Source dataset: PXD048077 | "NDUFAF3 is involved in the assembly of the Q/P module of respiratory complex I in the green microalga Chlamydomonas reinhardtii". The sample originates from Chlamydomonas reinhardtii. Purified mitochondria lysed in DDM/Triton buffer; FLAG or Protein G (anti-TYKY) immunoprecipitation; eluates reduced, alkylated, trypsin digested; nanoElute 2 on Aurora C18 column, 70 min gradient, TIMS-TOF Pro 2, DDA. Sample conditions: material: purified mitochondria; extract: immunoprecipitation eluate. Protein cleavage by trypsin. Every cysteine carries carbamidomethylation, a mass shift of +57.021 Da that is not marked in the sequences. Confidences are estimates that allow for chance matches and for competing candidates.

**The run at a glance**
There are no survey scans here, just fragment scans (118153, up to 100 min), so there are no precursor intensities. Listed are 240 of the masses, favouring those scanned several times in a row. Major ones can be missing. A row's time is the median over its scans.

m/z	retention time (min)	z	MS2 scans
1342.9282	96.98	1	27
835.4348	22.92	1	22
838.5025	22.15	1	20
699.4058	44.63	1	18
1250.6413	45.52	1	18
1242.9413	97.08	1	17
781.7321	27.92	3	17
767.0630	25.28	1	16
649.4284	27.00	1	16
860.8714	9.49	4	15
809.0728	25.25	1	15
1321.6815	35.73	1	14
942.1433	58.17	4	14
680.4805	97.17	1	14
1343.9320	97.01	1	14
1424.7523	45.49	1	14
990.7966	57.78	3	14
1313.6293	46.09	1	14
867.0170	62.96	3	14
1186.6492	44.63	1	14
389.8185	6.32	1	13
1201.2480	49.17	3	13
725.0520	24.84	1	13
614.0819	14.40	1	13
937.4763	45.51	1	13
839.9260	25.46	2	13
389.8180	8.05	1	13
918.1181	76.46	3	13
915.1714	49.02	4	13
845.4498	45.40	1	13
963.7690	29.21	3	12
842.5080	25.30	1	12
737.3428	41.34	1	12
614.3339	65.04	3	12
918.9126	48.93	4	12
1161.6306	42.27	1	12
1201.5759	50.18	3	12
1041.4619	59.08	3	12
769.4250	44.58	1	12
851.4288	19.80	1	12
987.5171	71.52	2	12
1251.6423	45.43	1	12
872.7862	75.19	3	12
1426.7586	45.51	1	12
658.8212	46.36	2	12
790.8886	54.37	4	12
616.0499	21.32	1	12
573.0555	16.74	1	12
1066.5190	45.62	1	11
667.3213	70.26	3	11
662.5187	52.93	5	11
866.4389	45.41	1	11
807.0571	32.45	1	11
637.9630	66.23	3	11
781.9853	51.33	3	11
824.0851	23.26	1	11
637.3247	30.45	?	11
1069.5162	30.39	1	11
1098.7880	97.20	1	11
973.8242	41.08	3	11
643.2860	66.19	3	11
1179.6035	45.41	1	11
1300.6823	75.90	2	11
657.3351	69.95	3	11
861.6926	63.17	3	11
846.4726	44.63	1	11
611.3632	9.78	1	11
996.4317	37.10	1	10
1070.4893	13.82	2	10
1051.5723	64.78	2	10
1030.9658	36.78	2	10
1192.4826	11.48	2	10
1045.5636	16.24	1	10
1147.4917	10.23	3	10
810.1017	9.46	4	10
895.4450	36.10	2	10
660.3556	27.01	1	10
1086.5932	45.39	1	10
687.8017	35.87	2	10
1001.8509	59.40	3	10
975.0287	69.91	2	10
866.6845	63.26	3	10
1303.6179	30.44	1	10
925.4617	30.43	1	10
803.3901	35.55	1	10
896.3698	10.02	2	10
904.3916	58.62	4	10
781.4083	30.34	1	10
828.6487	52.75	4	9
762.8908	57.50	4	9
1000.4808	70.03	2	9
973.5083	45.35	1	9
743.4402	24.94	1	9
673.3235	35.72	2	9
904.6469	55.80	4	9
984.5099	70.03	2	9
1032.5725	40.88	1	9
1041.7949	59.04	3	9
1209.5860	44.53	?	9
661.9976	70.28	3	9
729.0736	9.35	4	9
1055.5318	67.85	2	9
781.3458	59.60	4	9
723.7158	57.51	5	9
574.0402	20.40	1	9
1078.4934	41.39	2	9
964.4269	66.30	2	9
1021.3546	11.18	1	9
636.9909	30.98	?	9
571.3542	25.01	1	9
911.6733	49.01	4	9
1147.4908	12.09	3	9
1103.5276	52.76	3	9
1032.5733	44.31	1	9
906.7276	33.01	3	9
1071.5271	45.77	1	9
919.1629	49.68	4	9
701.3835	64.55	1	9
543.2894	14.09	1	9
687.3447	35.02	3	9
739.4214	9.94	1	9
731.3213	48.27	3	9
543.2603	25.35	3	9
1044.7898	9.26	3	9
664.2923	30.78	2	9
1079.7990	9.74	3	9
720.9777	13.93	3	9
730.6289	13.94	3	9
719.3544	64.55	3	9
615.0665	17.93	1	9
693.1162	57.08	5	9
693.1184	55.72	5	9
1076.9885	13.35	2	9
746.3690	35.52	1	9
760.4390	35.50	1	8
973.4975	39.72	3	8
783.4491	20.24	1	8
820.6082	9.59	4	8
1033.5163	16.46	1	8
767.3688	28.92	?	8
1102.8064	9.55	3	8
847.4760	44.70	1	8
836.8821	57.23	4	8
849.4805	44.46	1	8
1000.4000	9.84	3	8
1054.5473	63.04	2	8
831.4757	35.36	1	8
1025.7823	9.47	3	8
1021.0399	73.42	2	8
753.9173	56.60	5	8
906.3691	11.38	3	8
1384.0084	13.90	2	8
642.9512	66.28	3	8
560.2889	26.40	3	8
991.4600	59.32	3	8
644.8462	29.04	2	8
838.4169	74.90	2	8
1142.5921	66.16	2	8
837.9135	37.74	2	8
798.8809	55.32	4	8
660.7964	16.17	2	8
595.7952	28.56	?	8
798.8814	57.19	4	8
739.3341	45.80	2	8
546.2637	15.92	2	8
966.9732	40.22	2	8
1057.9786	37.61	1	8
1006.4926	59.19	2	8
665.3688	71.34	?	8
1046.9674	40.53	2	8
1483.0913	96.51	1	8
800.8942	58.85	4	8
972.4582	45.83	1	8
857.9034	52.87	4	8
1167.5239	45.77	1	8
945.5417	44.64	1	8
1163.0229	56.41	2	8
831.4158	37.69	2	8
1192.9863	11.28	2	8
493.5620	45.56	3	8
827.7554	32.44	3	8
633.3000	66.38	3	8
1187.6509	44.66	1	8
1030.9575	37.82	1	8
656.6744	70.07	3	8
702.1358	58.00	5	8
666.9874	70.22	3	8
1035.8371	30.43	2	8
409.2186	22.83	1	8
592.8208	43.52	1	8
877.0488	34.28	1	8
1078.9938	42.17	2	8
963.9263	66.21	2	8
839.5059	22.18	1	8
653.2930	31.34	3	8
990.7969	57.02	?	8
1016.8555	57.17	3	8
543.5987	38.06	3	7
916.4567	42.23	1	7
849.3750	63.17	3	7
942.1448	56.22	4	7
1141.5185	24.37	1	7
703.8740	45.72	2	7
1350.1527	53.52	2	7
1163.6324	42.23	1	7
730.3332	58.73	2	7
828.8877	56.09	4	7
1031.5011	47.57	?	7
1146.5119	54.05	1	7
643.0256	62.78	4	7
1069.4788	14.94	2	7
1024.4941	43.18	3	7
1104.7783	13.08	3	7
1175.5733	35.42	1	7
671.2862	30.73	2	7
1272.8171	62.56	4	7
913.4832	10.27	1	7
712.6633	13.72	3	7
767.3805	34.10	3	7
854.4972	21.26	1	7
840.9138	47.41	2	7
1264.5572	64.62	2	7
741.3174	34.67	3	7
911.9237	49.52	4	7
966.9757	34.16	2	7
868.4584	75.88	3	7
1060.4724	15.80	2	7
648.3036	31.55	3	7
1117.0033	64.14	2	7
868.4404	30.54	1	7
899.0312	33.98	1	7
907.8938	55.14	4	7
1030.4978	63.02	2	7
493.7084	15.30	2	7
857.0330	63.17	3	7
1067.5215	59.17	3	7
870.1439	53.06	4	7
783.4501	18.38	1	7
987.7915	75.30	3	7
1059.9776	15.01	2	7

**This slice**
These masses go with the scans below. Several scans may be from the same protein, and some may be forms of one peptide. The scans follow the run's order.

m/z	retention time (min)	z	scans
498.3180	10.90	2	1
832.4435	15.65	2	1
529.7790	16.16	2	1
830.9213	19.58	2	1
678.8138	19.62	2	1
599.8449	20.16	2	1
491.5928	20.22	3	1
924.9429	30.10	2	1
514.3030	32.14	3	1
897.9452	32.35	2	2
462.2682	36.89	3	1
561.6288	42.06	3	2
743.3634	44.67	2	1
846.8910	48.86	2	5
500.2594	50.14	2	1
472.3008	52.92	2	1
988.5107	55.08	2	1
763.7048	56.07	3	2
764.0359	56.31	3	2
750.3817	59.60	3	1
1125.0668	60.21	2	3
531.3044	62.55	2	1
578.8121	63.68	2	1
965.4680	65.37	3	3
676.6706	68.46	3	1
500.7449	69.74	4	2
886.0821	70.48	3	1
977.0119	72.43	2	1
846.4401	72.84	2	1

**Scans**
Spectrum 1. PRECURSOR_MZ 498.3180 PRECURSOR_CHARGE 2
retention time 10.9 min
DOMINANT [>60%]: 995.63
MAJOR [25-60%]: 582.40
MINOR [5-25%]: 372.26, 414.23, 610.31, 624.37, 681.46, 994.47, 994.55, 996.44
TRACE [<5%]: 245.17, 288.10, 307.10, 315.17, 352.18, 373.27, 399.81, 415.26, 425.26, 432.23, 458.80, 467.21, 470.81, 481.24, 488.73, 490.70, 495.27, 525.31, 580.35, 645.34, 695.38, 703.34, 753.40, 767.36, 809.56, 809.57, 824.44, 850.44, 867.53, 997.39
Explained peaks:
372.26	y3+
582.40	y5+
681.46	y6+
809.56	y7+
315.17	b3+
414.23	b4+
624.37	b6+
425.26	b8++
995.63	p+
Sequences that fit:
  GEKVPLPKK [secure]
Source protein: ATP synthase subunit beta, mitochondrial (ATP2, P38482)

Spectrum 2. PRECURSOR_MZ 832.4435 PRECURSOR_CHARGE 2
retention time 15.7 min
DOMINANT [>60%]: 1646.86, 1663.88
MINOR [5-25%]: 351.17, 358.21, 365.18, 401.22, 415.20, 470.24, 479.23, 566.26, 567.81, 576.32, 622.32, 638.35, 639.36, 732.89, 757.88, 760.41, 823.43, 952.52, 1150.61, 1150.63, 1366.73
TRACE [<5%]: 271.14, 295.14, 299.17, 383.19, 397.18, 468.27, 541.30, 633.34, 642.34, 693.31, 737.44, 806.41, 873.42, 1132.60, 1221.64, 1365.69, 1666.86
Explained peaks:
638.35	y5+
737.44	y6+
952.52	y8+
1150.61	y10+
1365.69	y12+
732.89	y13++
299.17	b3+
1132.60	y10-H2O+
383.19	b4-NH3+
823.43	p-H2O++
1663.88	p+
Sequences that fit:
  QAVTNPTNTVYATKR [probable]
Source protein: Uncharacterized protein (CHLRE_09g393200v5, A0A2K3DDD4)

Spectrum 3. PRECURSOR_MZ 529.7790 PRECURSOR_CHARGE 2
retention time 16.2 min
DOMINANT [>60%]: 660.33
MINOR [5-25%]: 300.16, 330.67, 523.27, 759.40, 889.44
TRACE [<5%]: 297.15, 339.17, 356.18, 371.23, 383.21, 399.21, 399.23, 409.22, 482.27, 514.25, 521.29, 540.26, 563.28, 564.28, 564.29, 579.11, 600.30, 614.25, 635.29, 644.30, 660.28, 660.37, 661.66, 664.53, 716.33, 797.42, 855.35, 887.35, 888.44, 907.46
Explained peaks:
563.28	y5+
660.33	y6+
330.67	y6++
759.40	y7+
888.44	y8+
300.16	b3+
399.23	b4+
371.23	a4+
Sequences that fit:
  AVEVPGTTER [probable]
Source protein: Protein Flattop homolog (CFAP126, A8IVJ1)

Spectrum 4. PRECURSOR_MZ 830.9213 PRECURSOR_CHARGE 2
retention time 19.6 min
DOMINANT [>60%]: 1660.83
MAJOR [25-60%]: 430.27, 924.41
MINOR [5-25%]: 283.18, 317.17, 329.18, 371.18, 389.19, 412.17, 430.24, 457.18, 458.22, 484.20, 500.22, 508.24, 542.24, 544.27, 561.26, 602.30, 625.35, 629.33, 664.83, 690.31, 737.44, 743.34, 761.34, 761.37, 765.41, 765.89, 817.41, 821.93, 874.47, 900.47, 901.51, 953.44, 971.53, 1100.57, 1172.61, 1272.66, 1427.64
Explained peaks:
430.27	y4+
737.44	y7+
971.53	y9+
1100.57	y10+
1272.66	y12+
765.41	y14++
389.19	b3+
561.26	b5+
690.31	b6+
761.34	b7+
924.41	b8+
664.83	b12++
371.18	b3-H2O+
743.34	b7-H2O+
821.93	p-H2O++
1660.83	p+
Sequences that fit:
  MKETAEAYLGHPVSK [secure]
Source protein: Uncharacterized protein (CHLRE_09g393200v5, A0A2K3DDD4)

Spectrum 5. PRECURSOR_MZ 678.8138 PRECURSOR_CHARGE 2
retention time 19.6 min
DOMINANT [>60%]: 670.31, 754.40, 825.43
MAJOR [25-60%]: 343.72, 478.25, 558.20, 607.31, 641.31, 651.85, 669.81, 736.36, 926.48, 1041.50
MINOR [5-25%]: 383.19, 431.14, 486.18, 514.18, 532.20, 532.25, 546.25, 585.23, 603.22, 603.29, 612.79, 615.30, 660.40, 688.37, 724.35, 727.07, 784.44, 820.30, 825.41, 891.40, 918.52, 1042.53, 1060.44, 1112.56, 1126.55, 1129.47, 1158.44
Explained peaks:
478.25	y4+
641.31	y5+
754.40	y6+
825.43	y7+
926.48	y8+
1041.50	y9+
1112.56	y10+
431.14	b4+
532.20	b5+
603.22	b6+
612.79	y11-NH3++
514.18	b5-H2O+
669.81	p-H2O++
670.31	p-NH3++
Sequences that fit:
  N[Deamidated]EADTAIYTTEK [secure]
Source protein: Uncharacterized protein (CHLRE_09g393200v5, A0A2K3DDD4)

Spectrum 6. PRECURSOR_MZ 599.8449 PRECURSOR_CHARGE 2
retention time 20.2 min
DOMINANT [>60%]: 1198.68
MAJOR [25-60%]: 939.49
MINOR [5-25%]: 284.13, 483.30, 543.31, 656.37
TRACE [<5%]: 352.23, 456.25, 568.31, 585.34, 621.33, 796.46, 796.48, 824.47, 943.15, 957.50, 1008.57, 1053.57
Explained peaks:
543.31	y5+
585.34	b5+
656.37	b6+
824.47	b8+
939.49	b9+
456.25	y9-H2O++
352.23	b3-NH3+
568.31	b5-NH3+
1198.68	p+
284.13	int. PAD
Sequences that fit:
  LRVESAPADLK [probable]
Source protein: glutaredoxin-dependent peroxiredoxin (CHLRE_02g080900v5, A8I7V2)

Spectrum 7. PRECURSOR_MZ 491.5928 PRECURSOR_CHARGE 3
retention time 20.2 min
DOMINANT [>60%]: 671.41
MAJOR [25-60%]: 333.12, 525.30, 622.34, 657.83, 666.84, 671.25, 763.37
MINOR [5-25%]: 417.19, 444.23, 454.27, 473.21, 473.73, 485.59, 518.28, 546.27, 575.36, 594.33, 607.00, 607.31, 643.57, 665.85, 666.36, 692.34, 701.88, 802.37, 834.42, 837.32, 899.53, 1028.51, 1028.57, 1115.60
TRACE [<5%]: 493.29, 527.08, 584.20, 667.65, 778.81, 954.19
Explained peaks:
671.41	y6+
899.53	y8+
1028.57	y9+
1115.60	y10+
622.34	y11++
665.85	y12++
444.23	y12+++
802.37	b8+
671.25	b7-H2O+
485.59	p-H2O+++
Sequences that fit:
  AASQSEDLPDLKAK [probable]
Source protein: Uncharacterized protein (CHLRE_09g393200v5, A0A2K3DDD4)

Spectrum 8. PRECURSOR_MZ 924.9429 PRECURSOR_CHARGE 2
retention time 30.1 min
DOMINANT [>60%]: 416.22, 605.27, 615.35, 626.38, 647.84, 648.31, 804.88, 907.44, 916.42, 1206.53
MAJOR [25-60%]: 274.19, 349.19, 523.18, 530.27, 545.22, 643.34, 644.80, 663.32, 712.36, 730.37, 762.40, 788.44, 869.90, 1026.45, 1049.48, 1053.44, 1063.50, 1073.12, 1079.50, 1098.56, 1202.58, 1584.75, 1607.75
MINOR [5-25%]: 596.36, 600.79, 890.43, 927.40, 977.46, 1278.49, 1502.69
Explained peaks:
274.19	y2+
648.31	y5+
1206.53	y10+
1607.75	y15+
416.22	b4+
530.27	b6+
643.34	b7+
730.37	b8+
1502.69	y14-H2O+
712.36	b8-H2O+
615.35	a7+
916.42	p-NH3++
Sequences that fit:
  IQSSGGLSDDQIN[Deamidated]QMVR [uncertain]
  IQSSGGLSDDQINQ[Deamidated]MVR [outside chance]
Source protein: Uncharacterized protein (CHLRE_09g393200v5, A0A2K3DDD4), if the peptide is right

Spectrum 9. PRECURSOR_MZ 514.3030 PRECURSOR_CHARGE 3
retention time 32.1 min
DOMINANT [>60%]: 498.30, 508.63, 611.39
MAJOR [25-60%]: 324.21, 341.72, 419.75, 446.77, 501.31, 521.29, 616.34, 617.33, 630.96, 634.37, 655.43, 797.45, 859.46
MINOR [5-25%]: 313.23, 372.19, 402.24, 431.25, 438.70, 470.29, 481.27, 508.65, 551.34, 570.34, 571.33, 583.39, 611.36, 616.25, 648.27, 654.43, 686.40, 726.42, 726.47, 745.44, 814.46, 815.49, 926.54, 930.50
Explained peaks:
501.31	y5+
616.34	y6+
859.46	y8+
930.50	y9+
498.30	b4+
611.39	b5+
341.72	b6++
797.45	b7+
570.34	y11-NH3++
481.27	b4-NH3+
583.39	a5+
508.63	p-NH3+++
Sequences that fit:
  RVELLADKN[Deamidated]GGLVR [favoured]
Source protein: glutaredoxin-dependent peroxiredoxin (CHLRE_02g080900v5, A8I7V2), if the peptide is right

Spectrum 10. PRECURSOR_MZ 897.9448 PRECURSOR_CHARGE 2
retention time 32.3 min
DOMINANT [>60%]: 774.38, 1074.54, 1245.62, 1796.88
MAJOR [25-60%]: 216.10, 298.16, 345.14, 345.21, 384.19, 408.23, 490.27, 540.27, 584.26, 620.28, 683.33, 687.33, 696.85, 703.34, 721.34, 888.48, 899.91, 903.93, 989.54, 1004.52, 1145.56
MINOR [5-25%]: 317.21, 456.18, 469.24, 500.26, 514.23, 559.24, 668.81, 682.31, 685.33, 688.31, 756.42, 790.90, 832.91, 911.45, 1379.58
Explained peaks:
317.21	y3+
888.48	y8+
1074.54	y10+
1145.56	y11+
721.34	b7+
1379.58	b13+
756.42	y7-NH3+
703.34	b7-H2O+
774.38	b8-H2O+
Sequences that fit:
  SQVFSTAADN[Deamidated]QTQVGIK [outside chance]
Source protein: Uncharacterized protein (CHLRE_09g393200v5, A0A2K3DDD4), if the peptide is right

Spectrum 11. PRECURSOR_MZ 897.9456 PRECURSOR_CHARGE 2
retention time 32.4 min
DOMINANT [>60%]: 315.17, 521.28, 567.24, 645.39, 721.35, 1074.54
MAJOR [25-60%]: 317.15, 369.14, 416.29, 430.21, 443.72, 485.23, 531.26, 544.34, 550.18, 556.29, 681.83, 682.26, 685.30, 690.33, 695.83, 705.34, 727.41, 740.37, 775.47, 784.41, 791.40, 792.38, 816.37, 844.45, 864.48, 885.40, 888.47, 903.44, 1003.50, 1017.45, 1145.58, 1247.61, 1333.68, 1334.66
Explained peaks:
416.29	y4+
544.34	y5+
645.39	y6+
888.47	y8+
1003.50	y9+
1074.54	y10+
1145.58	y11+
1333.68	y13+
315.17	b3+
721.35	b7+
792.38	b8+
531.26	b5-H2O+
Sequences that fit:
  SQVFSTAADN[Deamidated]QTQVGIK [uncertain]
  SQVFSTAADNQ[Deamidated]TQVGIK [uncertain]
Source protein: Uncharacterized protein (CHLRE_09g393200v5, A0A2K3DDD4)

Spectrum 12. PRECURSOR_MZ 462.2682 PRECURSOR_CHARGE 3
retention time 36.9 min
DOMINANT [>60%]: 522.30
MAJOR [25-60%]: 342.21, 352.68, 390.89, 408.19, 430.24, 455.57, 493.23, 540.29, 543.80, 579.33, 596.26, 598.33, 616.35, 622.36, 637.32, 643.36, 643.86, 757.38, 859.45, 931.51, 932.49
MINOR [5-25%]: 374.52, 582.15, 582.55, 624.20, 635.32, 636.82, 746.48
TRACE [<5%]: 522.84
Explained peaks:
616.35	y6+
430.24	y8++
522.30	y10++
643.36	y12++
342.21	b3+
Sequences that fit:
  VELLADKN[Deamidated]GGLVR [outside chance]
Source protein: glutaredoxin-dependent peroxiredoxin (CHLRE_02g080900v5, A8I7V2), if the peptide is right

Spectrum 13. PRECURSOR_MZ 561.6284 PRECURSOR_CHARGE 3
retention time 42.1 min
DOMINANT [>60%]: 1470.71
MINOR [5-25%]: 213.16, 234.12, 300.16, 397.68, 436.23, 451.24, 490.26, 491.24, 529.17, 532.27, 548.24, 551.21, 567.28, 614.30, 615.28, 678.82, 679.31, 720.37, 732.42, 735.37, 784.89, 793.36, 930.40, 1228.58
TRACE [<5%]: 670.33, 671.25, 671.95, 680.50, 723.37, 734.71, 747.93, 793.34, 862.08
Explained peaks:
614.30	y11++
678.82	y12++
735.37	y13++
784.89	y14++
213.16	b2+
Sequences that fit:
  LVLEVAQHMGDNTVR selected as M+1 [outside chance]
  LVLEVAQHMGDN[Deamidated]TVR [outside chance]
Source protein: ATP synthase subunit beta, mitochondrial (ATP2, P38482), if the peptide is right

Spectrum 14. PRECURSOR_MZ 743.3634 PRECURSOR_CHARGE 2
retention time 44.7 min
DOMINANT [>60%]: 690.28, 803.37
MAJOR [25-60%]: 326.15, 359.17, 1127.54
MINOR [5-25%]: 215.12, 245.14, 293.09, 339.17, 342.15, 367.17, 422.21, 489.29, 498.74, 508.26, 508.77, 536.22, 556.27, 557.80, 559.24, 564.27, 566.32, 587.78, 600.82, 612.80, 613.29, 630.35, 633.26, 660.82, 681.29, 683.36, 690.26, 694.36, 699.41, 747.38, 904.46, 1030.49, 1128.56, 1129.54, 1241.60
Explained peaks:
633.26	y5+
690.28	y6+
803.37	y7+
1030.49	y9+
1127.54	y10+
564.27	y10++
1241.60	y11+
359.17	b3+
683.36	b6+
342.15	b3-NH3+
Sequences that fit:
  MLNPNIIGAEHYN [secure]
Source protein: ATP synthase subunit beta, mitochondrial (ATP2, P38482)

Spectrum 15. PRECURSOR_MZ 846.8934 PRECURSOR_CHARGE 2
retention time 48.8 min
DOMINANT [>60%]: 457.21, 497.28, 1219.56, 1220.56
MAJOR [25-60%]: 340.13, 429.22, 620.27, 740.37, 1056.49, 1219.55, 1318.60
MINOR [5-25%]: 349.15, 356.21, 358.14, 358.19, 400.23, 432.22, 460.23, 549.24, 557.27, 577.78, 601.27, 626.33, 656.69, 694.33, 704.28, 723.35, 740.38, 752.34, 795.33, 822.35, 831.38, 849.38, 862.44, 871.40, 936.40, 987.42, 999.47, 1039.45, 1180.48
Explained peaks:
400.23	y4+
497.28	y5+
626.33	y6+
740.37	y7+
871.40	y8+
999.47	y9+
1056.49	y10+
1219.55	y11+
1318.60	y12+
694.33	b6+
723.35	y7-NH3+
1039.45	y10-NH3+
601.27	y11-H2O++
936.40	b8-NH3+
349.15	int. YGQ
Sequences that fit:
  CTLVYGQMNEPPGAR [secure]
Source protein: ATP synthase subunit beta, mitochondrial (ATP2, P38482)

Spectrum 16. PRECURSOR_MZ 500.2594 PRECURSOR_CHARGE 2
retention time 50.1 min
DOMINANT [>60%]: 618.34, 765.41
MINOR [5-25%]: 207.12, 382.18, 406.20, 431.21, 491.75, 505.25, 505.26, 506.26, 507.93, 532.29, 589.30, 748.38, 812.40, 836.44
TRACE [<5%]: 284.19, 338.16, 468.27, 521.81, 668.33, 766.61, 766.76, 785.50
Explained peaks:
505.26	y4+
618.34	y5+
765.41	y6+
836.44	y7+
382.18	b3+
431.21	y3-NH3+
748.38	y6-NH3+
491.75	p-NH3++
Sequences that fit:
  YAFLGCLR [secure]
Source protein: NADH-ubiquinone oxidoreductase chain 1 (ND1, P11658)

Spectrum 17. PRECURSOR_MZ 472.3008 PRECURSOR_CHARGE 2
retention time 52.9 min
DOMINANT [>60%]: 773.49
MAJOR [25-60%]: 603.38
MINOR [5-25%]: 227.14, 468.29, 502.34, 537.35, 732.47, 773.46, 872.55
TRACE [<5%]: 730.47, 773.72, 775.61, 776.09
Explained peaks:
502.34	y4+
603.38	y5+
773.49	y7+
872.55	y8+
Sequences that fit:
  AVGITTLLR [secure]
Source protein: Phytoene synthase (CHLRE_03g194300v5, A0A2K3DYK3)

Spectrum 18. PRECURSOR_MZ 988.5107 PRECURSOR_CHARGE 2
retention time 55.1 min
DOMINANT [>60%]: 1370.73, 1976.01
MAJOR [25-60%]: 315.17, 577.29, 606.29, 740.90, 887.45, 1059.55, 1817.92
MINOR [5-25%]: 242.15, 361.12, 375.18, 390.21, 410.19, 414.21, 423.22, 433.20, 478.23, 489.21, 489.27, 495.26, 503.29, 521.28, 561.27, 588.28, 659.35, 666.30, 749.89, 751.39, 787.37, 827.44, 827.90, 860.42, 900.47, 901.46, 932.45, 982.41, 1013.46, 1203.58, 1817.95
Explained peaks:
659.35	y6+
887.45	y8+
1059.55	y10+
1370.73	y13+
749.89	y14++
1817.95	y17+
315.17	b4+
478.23	b5+
606.29	b6+
414.21	y3-H2O+
521.28	y10-H2O++
740.90	y14-H2O++
900.47	y17-H2O++
588.28	b6-H2O+
787.37	b8-NH3+
1976.01	p+
242.15	int. LQ
Sequences that fit:
  SAVGYQPTLATDLGGLQER [probable]
Source protein: ATP synthase subunit beta, mitochondrial (ATP2, P38482)

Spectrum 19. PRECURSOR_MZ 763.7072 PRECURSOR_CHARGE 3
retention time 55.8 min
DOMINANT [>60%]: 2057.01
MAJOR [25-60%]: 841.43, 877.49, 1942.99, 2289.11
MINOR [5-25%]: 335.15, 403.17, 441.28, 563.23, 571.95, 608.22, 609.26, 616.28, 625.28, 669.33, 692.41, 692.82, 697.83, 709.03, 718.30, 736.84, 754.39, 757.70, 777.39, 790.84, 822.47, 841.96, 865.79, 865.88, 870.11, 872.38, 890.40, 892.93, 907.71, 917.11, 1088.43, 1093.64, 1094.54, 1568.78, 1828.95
Explained peaks:
692.41	y6+
877.49	y8+
1568.78	y13+
841.43	y14++
1828.95	y15+
1942.99	y16+
2057.01	y17+
1094.54	y18++
625.28	b10++
441.28	y4-NH3+
616.28	b10-H2O++
697.83	b11-H2O++
790.84	b13-NH3++
872.38	b14-NH3++
757.70	p-H2O+++
2289.11	p+
Sequences that fit:
  TMNNFLDREQYGQYALAVR [secure]

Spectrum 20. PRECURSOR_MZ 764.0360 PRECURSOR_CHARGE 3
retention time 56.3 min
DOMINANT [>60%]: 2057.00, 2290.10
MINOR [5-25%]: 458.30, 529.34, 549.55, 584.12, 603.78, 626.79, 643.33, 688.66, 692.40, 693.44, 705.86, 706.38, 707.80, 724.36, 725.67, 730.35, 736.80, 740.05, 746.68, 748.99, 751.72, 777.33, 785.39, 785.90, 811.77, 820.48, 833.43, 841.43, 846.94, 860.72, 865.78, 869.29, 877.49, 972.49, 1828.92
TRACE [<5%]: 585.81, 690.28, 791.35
Relative to scan 19, this peptide measures about 0.99 Da heavier. Shared peaks include scan 19's y6+, y8+, y14++ and y15+.
Explained peaks:
458.30	y4+
529.34	y5+
692.40	y6+
877.49	y8+
841.43	y14++
1828.92	y15+
972.49	y16++
730.35	y18+++
Sequences that fit:
  TMNN[Deamidated]FLDREQYGQYALAVR [favoured]
  TMN[Deamidated]NFLDREQYGQYALAVR [outside chance]

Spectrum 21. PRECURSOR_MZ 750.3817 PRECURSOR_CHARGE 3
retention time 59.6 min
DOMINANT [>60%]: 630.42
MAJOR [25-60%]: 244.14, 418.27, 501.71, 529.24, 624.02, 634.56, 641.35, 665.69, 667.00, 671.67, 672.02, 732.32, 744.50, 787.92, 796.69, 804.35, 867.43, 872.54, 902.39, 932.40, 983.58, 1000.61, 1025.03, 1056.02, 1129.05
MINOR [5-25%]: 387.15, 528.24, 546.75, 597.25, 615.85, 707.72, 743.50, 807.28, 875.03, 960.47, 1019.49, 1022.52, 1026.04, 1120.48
Explained peaks:
418.27	y4+
630.42	y6+
743.50	y7+
872.54	y8+
1000.61	y9+
615.85	y11++
787.92	y14++
1025.03	y18++
804.35	b7+
932.40	b8+
1120.48	b10+
983.58	y9-NH3+
732.32	int. PEFTEQ
Sequences that fit:
  EAPEFTEQSTEQEILVTGIK [secure]
Source protein: ATP synthase subunit beta, mitochondrial (ATP2, P38482)

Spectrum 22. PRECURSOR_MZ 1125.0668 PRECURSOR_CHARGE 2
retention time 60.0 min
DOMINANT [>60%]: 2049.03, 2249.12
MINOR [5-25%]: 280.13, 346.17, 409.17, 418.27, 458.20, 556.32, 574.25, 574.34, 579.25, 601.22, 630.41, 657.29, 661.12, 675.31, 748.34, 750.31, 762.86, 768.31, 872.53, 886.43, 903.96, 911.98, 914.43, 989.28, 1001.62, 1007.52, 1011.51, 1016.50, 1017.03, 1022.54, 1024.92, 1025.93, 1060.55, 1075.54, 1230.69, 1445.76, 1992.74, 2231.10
Same neutral mass as scan 21, in a different charge state and at about the same time. Shared peaks include that scan's y4+, y6+ and y8+.
Explained peaks:
418.27	y4+
630.41	y6+
872.53	y8+
1230.69	y11+
1445.76	y13+
911.98	y16++
2049.03	y18+
1060.55	y19++
574.25	b5+
675.31	b6+
556.32	y10-H2O++
1016.50	y18-NH3++
280.13	b3-H2O+
409.17	b4-H2O+
657.29	b6-H2O+
2249.12	p+
Sequences that fit:
  EAPEFTEQSTEQEILVTGIK [secure]
Source protein: ATP synthase subunit beta, mitochondrial (ATP2, P38482)

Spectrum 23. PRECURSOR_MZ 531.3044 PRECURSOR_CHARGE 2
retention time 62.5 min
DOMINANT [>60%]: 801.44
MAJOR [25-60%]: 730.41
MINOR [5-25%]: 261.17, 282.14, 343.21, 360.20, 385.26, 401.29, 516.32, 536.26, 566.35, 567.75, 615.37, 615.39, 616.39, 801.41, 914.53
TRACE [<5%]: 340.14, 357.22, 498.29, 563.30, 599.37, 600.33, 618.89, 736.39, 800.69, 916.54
Explained peaks:
401.29	y3+
516.32	y4+
615.39	y5+
730.41	y6+
801.44	y7+
914.53	y8+
261.17	b2+
Sequences that fit:
  FLADVDLLR [secure]
Source protein: Uncharacterized protein (CHLRE_12g499350v5, A8JGI1)

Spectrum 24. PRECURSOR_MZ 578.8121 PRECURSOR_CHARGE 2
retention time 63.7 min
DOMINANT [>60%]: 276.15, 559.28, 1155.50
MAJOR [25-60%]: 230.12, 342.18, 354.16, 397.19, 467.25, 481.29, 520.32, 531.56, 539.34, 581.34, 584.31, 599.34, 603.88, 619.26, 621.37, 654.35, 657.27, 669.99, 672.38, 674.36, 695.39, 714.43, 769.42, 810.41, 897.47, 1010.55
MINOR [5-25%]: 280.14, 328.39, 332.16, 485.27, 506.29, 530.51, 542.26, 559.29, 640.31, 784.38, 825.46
Explained peaks:
332.16	y4+
559.28	y6+
672.38	y7+
485.27	b4+
825.46	b7+
1010.55	b10+
542.26	y6-NH3+
897.47	y9-NH3+
467.25	b4-H2O+
342.18	int. NLGG
Sequences that fit:
  ELELINLGGAQ [probable]
Source protein: Lipoyl-binding domain-containing protein (CHLRE_03g185600v5, A0A2K3DY19)

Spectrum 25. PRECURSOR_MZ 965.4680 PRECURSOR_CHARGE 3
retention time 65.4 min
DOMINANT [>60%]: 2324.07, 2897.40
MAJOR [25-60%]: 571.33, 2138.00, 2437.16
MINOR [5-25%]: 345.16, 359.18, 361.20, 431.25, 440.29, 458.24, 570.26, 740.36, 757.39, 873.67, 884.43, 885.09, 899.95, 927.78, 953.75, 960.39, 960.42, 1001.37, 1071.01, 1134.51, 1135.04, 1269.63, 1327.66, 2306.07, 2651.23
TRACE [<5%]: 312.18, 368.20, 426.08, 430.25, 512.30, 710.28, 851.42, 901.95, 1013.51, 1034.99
Explained peaks:
312.18	y2+
512.30	y4+
1013.51	y8+
2138.00	y18+
2324.07	y20+
2437.16	y21+
359.18	b3+
458.24	b4+
571.33	b5+
757.39	b7+
2306.07	y20-H2O+
740.36	b7-NH3+
430.25	a4+
Sequences that fit:
  IMNVIGEPVDEQGPIECSEVWSIHR [probable]
Source protein: ATP synthase subunit beta, mitochondrial (ATP2, P38482)

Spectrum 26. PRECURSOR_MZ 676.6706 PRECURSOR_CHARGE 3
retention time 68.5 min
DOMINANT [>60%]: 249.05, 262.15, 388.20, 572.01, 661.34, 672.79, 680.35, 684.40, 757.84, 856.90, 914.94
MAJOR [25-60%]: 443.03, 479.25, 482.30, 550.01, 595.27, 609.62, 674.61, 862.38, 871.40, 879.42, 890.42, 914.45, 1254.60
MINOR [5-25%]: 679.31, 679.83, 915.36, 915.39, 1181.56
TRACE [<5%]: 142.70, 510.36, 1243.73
Explained peaks: no assignments
Sequences that fit: none found

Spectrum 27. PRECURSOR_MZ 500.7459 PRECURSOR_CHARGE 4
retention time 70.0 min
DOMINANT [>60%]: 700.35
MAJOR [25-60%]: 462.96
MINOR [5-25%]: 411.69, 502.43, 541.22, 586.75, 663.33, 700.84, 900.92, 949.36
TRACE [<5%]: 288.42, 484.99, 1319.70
Explained peaks:
700.35	y6+
Sequences that fit:
  AGSTANAQLPSSSQVAAHM[Oxidation]R [uncertain]
Source protein: EF-hand domain-containing protein (CHLRE_12g505250v5, A8IJV3), if the peptide is right

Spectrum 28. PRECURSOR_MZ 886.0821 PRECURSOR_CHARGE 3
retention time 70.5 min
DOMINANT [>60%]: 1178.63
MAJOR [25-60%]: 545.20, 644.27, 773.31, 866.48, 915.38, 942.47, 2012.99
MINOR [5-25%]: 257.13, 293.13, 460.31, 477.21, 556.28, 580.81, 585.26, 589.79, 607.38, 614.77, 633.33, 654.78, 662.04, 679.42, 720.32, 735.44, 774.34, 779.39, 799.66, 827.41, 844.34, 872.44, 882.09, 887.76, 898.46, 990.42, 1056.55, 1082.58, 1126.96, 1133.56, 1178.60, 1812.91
Explained peaks:
460.31	y4+
607.38	y5+
735.44	y7+
866.48	y8+
1178.63	y11+
633.33	y12++
1812.91	y17+
942.47	y18++
2012.99	y19+
545.20	b5+
644.27	b6+
773.31	b7+
844.34	b8+
915.38	b9+
580.81	y11-H2O++
898.46	y17-NH3++
477.21	int. GQQY
Sequences that fit:
  N[Deamidated]GDAWVEAAGQQYSPSQMGAFVLTK [probable]
Source protein: Uncharacterized protein (CHLRE_09g393200v5, A0A2K3DDD4)

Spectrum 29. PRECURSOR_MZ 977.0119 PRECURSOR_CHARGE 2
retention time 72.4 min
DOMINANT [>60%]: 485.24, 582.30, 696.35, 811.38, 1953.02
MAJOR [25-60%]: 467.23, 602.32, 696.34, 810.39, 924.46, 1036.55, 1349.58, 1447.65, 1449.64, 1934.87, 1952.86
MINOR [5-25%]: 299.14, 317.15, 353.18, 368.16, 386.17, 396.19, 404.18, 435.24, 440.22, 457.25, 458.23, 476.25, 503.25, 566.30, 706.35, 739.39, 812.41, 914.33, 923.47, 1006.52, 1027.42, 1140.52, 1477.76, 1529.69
Explained peaks:
1006.52	y10+
1477.76	y14+
739.39	y14++
476.25	b4+
458.23	b4-H2O+
1953.02	p+
Sequences that fit:
  FLSQPFQVAEVFTGTPGK [uncertain]
Source protein: ATP synthase subunit beta, mitochondrial (ATP2, P38482), if the peptide is right

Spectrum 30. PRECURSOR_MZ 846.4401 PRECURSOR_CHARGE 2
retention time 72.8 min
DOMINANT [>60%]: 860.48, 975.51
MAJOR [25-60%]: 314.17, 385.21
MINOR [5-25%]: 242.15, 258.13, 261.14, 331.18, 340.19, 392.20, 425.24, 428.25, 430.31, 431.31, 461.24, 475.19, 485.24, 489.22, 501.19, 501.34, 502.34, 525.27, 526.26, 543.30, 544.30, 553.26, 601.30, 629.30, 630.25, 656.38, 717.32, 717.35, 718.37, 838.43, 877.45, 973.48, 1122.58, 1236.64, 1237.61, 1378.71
Explained peaks:
430.31	y4+
501.34	y5+
860.48	y8+
975.51	y9+
1122.58	y10+
1236.64	y11+
1378.71	y13+
314.17	b3+
385.21	b4+
717.35	b7+
553.26	b6-NH3+
242.15	int. AGL
475.19	int. DPFD
601.30	int. PFDAGL
Sequences that fit:
  ALEAANFDPFDAGLLK [secure]
Source protein: Phytoene synthase (CHLRE_03g194300v5, A0A2K3DYK3)

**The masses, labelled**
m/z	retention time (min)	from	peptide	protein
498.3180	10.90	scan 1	GEKVPLPKK	ATP2
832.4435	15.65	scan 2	QAVTNPTNTVYATKR	Uncharacterized protein (A0A2K3DDD4)
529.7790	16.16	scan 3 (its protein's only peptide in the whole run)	AVEVPGTTER	CFAP126 (rests on one peptide)
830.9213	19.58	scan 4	MKETAEAYLGHPVSK	Uncharacterized protein (A0A2K3DDD4)
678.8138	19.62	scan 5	N[Deamidated]EADTAIYTTEK	Uncharacterized protein (A0A2K3DDD4)
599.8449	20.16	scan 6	LRVESAPADLK	glutaredoxin-dependent peroxiredoxin (A8I7V2)
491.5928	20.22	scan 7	AASQSEDLPDLKAK	Uncharacterized protein (A0A2K3DDD4)
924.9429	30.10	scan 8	IQSSGGLSDDQIN[Deamidated]QMVR (only a guess)	Uncharacterized protein (A0A2K3DDD4), if the peptide is right
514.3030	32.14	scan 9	RVELLADKN[Deamidated]GGLVR (uncertain)	glutaredoxin-dependent peroxiredoxin (A8I7V2), if the peptide is right
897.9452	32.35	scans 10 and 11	SQVFSTAADN[Deamidated]QTQVGIK (site uncertain)	Uncharacterized protein (A0A2K3DDD4)
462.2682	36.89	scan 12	VELLADKN[Deamidated]GGLVR (only a guess)	glutaredoxin-dependent peroxiredoxin (A8I7V2), if the peptide is right
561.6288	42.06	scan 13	LVLEVAQHMGDNTVR selected as M+1 (only a guess)	ATP2, if the peptide is right
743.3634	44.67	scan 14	MLNPNIIGAEHYN	ATP2
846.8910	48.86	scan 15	CTLVYGQMNEPPGAR	ATP2
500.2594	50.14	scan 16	YAFLGCLR	ND1
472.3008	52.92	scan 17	AVGITTLLR	Phytoene synthase (A0A2K3DYK3)
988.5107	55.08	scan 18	SAVGYQPTLATDLGGLQER	ATP2
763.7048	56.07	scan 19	TMNNFLDREQYGQYALAVR	-
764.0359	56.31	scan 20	TMNN[Deamidated]FLDREQYGQYALAVR (uncertain)	-
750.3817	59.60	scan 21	EAPEFTEQSTEQEILVTGIK	ATP2
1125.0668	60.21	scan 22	EAPEFTEQSTEQEILVTGIK	ATP2
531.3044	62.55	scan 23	FLADVDLLR	Uncharacterized protein (A8JGI1)
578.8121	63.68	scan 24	ELELINLGGAQ	Lipoyl-binding domain-containing protein (A0A2K3DY19)
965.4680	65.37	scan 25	IMNVIGEPVDEQGPIECSEVWSIHR	ATP2
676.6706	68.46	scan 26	unassigned	-
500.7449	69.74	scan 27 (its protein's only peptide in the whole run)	AGSTANAQLPSSSQVAAHM[Oxidation]R (uncertain)	EF-hand domain-containing protein (A8IJV3), if the peptide is right (rests on one peptide)
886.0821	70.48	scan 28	N[Deamidated]GDAWVEAAGQQYSPSQMGAFVLTK	Uncharacterized protein (A0A2K3DDD4)
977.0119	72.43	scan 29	FLSQPFQVAEVFTGTPGK (uncertain)	ATP2, if the peptide is right
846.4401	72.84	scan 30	ALEAANFDPFDAGLLK	Phytoene synthase (A0A2K3DYK3)

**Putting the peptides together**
- Scans 1, 14, 15, 18, 21, 22 and 25: 6 peptides of ATP synthase subunit beta, mitochondrial (ATP2, P38482). These scans cover residues 121-165, 244-258, 306-324, 386-398 and 566-574 of its 574 residues. Scans 13 and 29 may belong here too.
- Scans 2, 4, 5, 7, 11 and 28: 6 peptides of Uncharacterized protein (CHLRE_09g393200v5, A0A2K3DDD4). These scans cover residues 95-109, 136-175, 455-471, 569-580 and 606-619 of its 663 residues. Scans 8 and 10 may belong here too.
- Scans 17 and 30: 2 peptides of Phytoene synthase (CHLRE_03g194300v5, A0A2K3DYK3). These scans cover residues 274-282 and 364-379 of its 405 residues.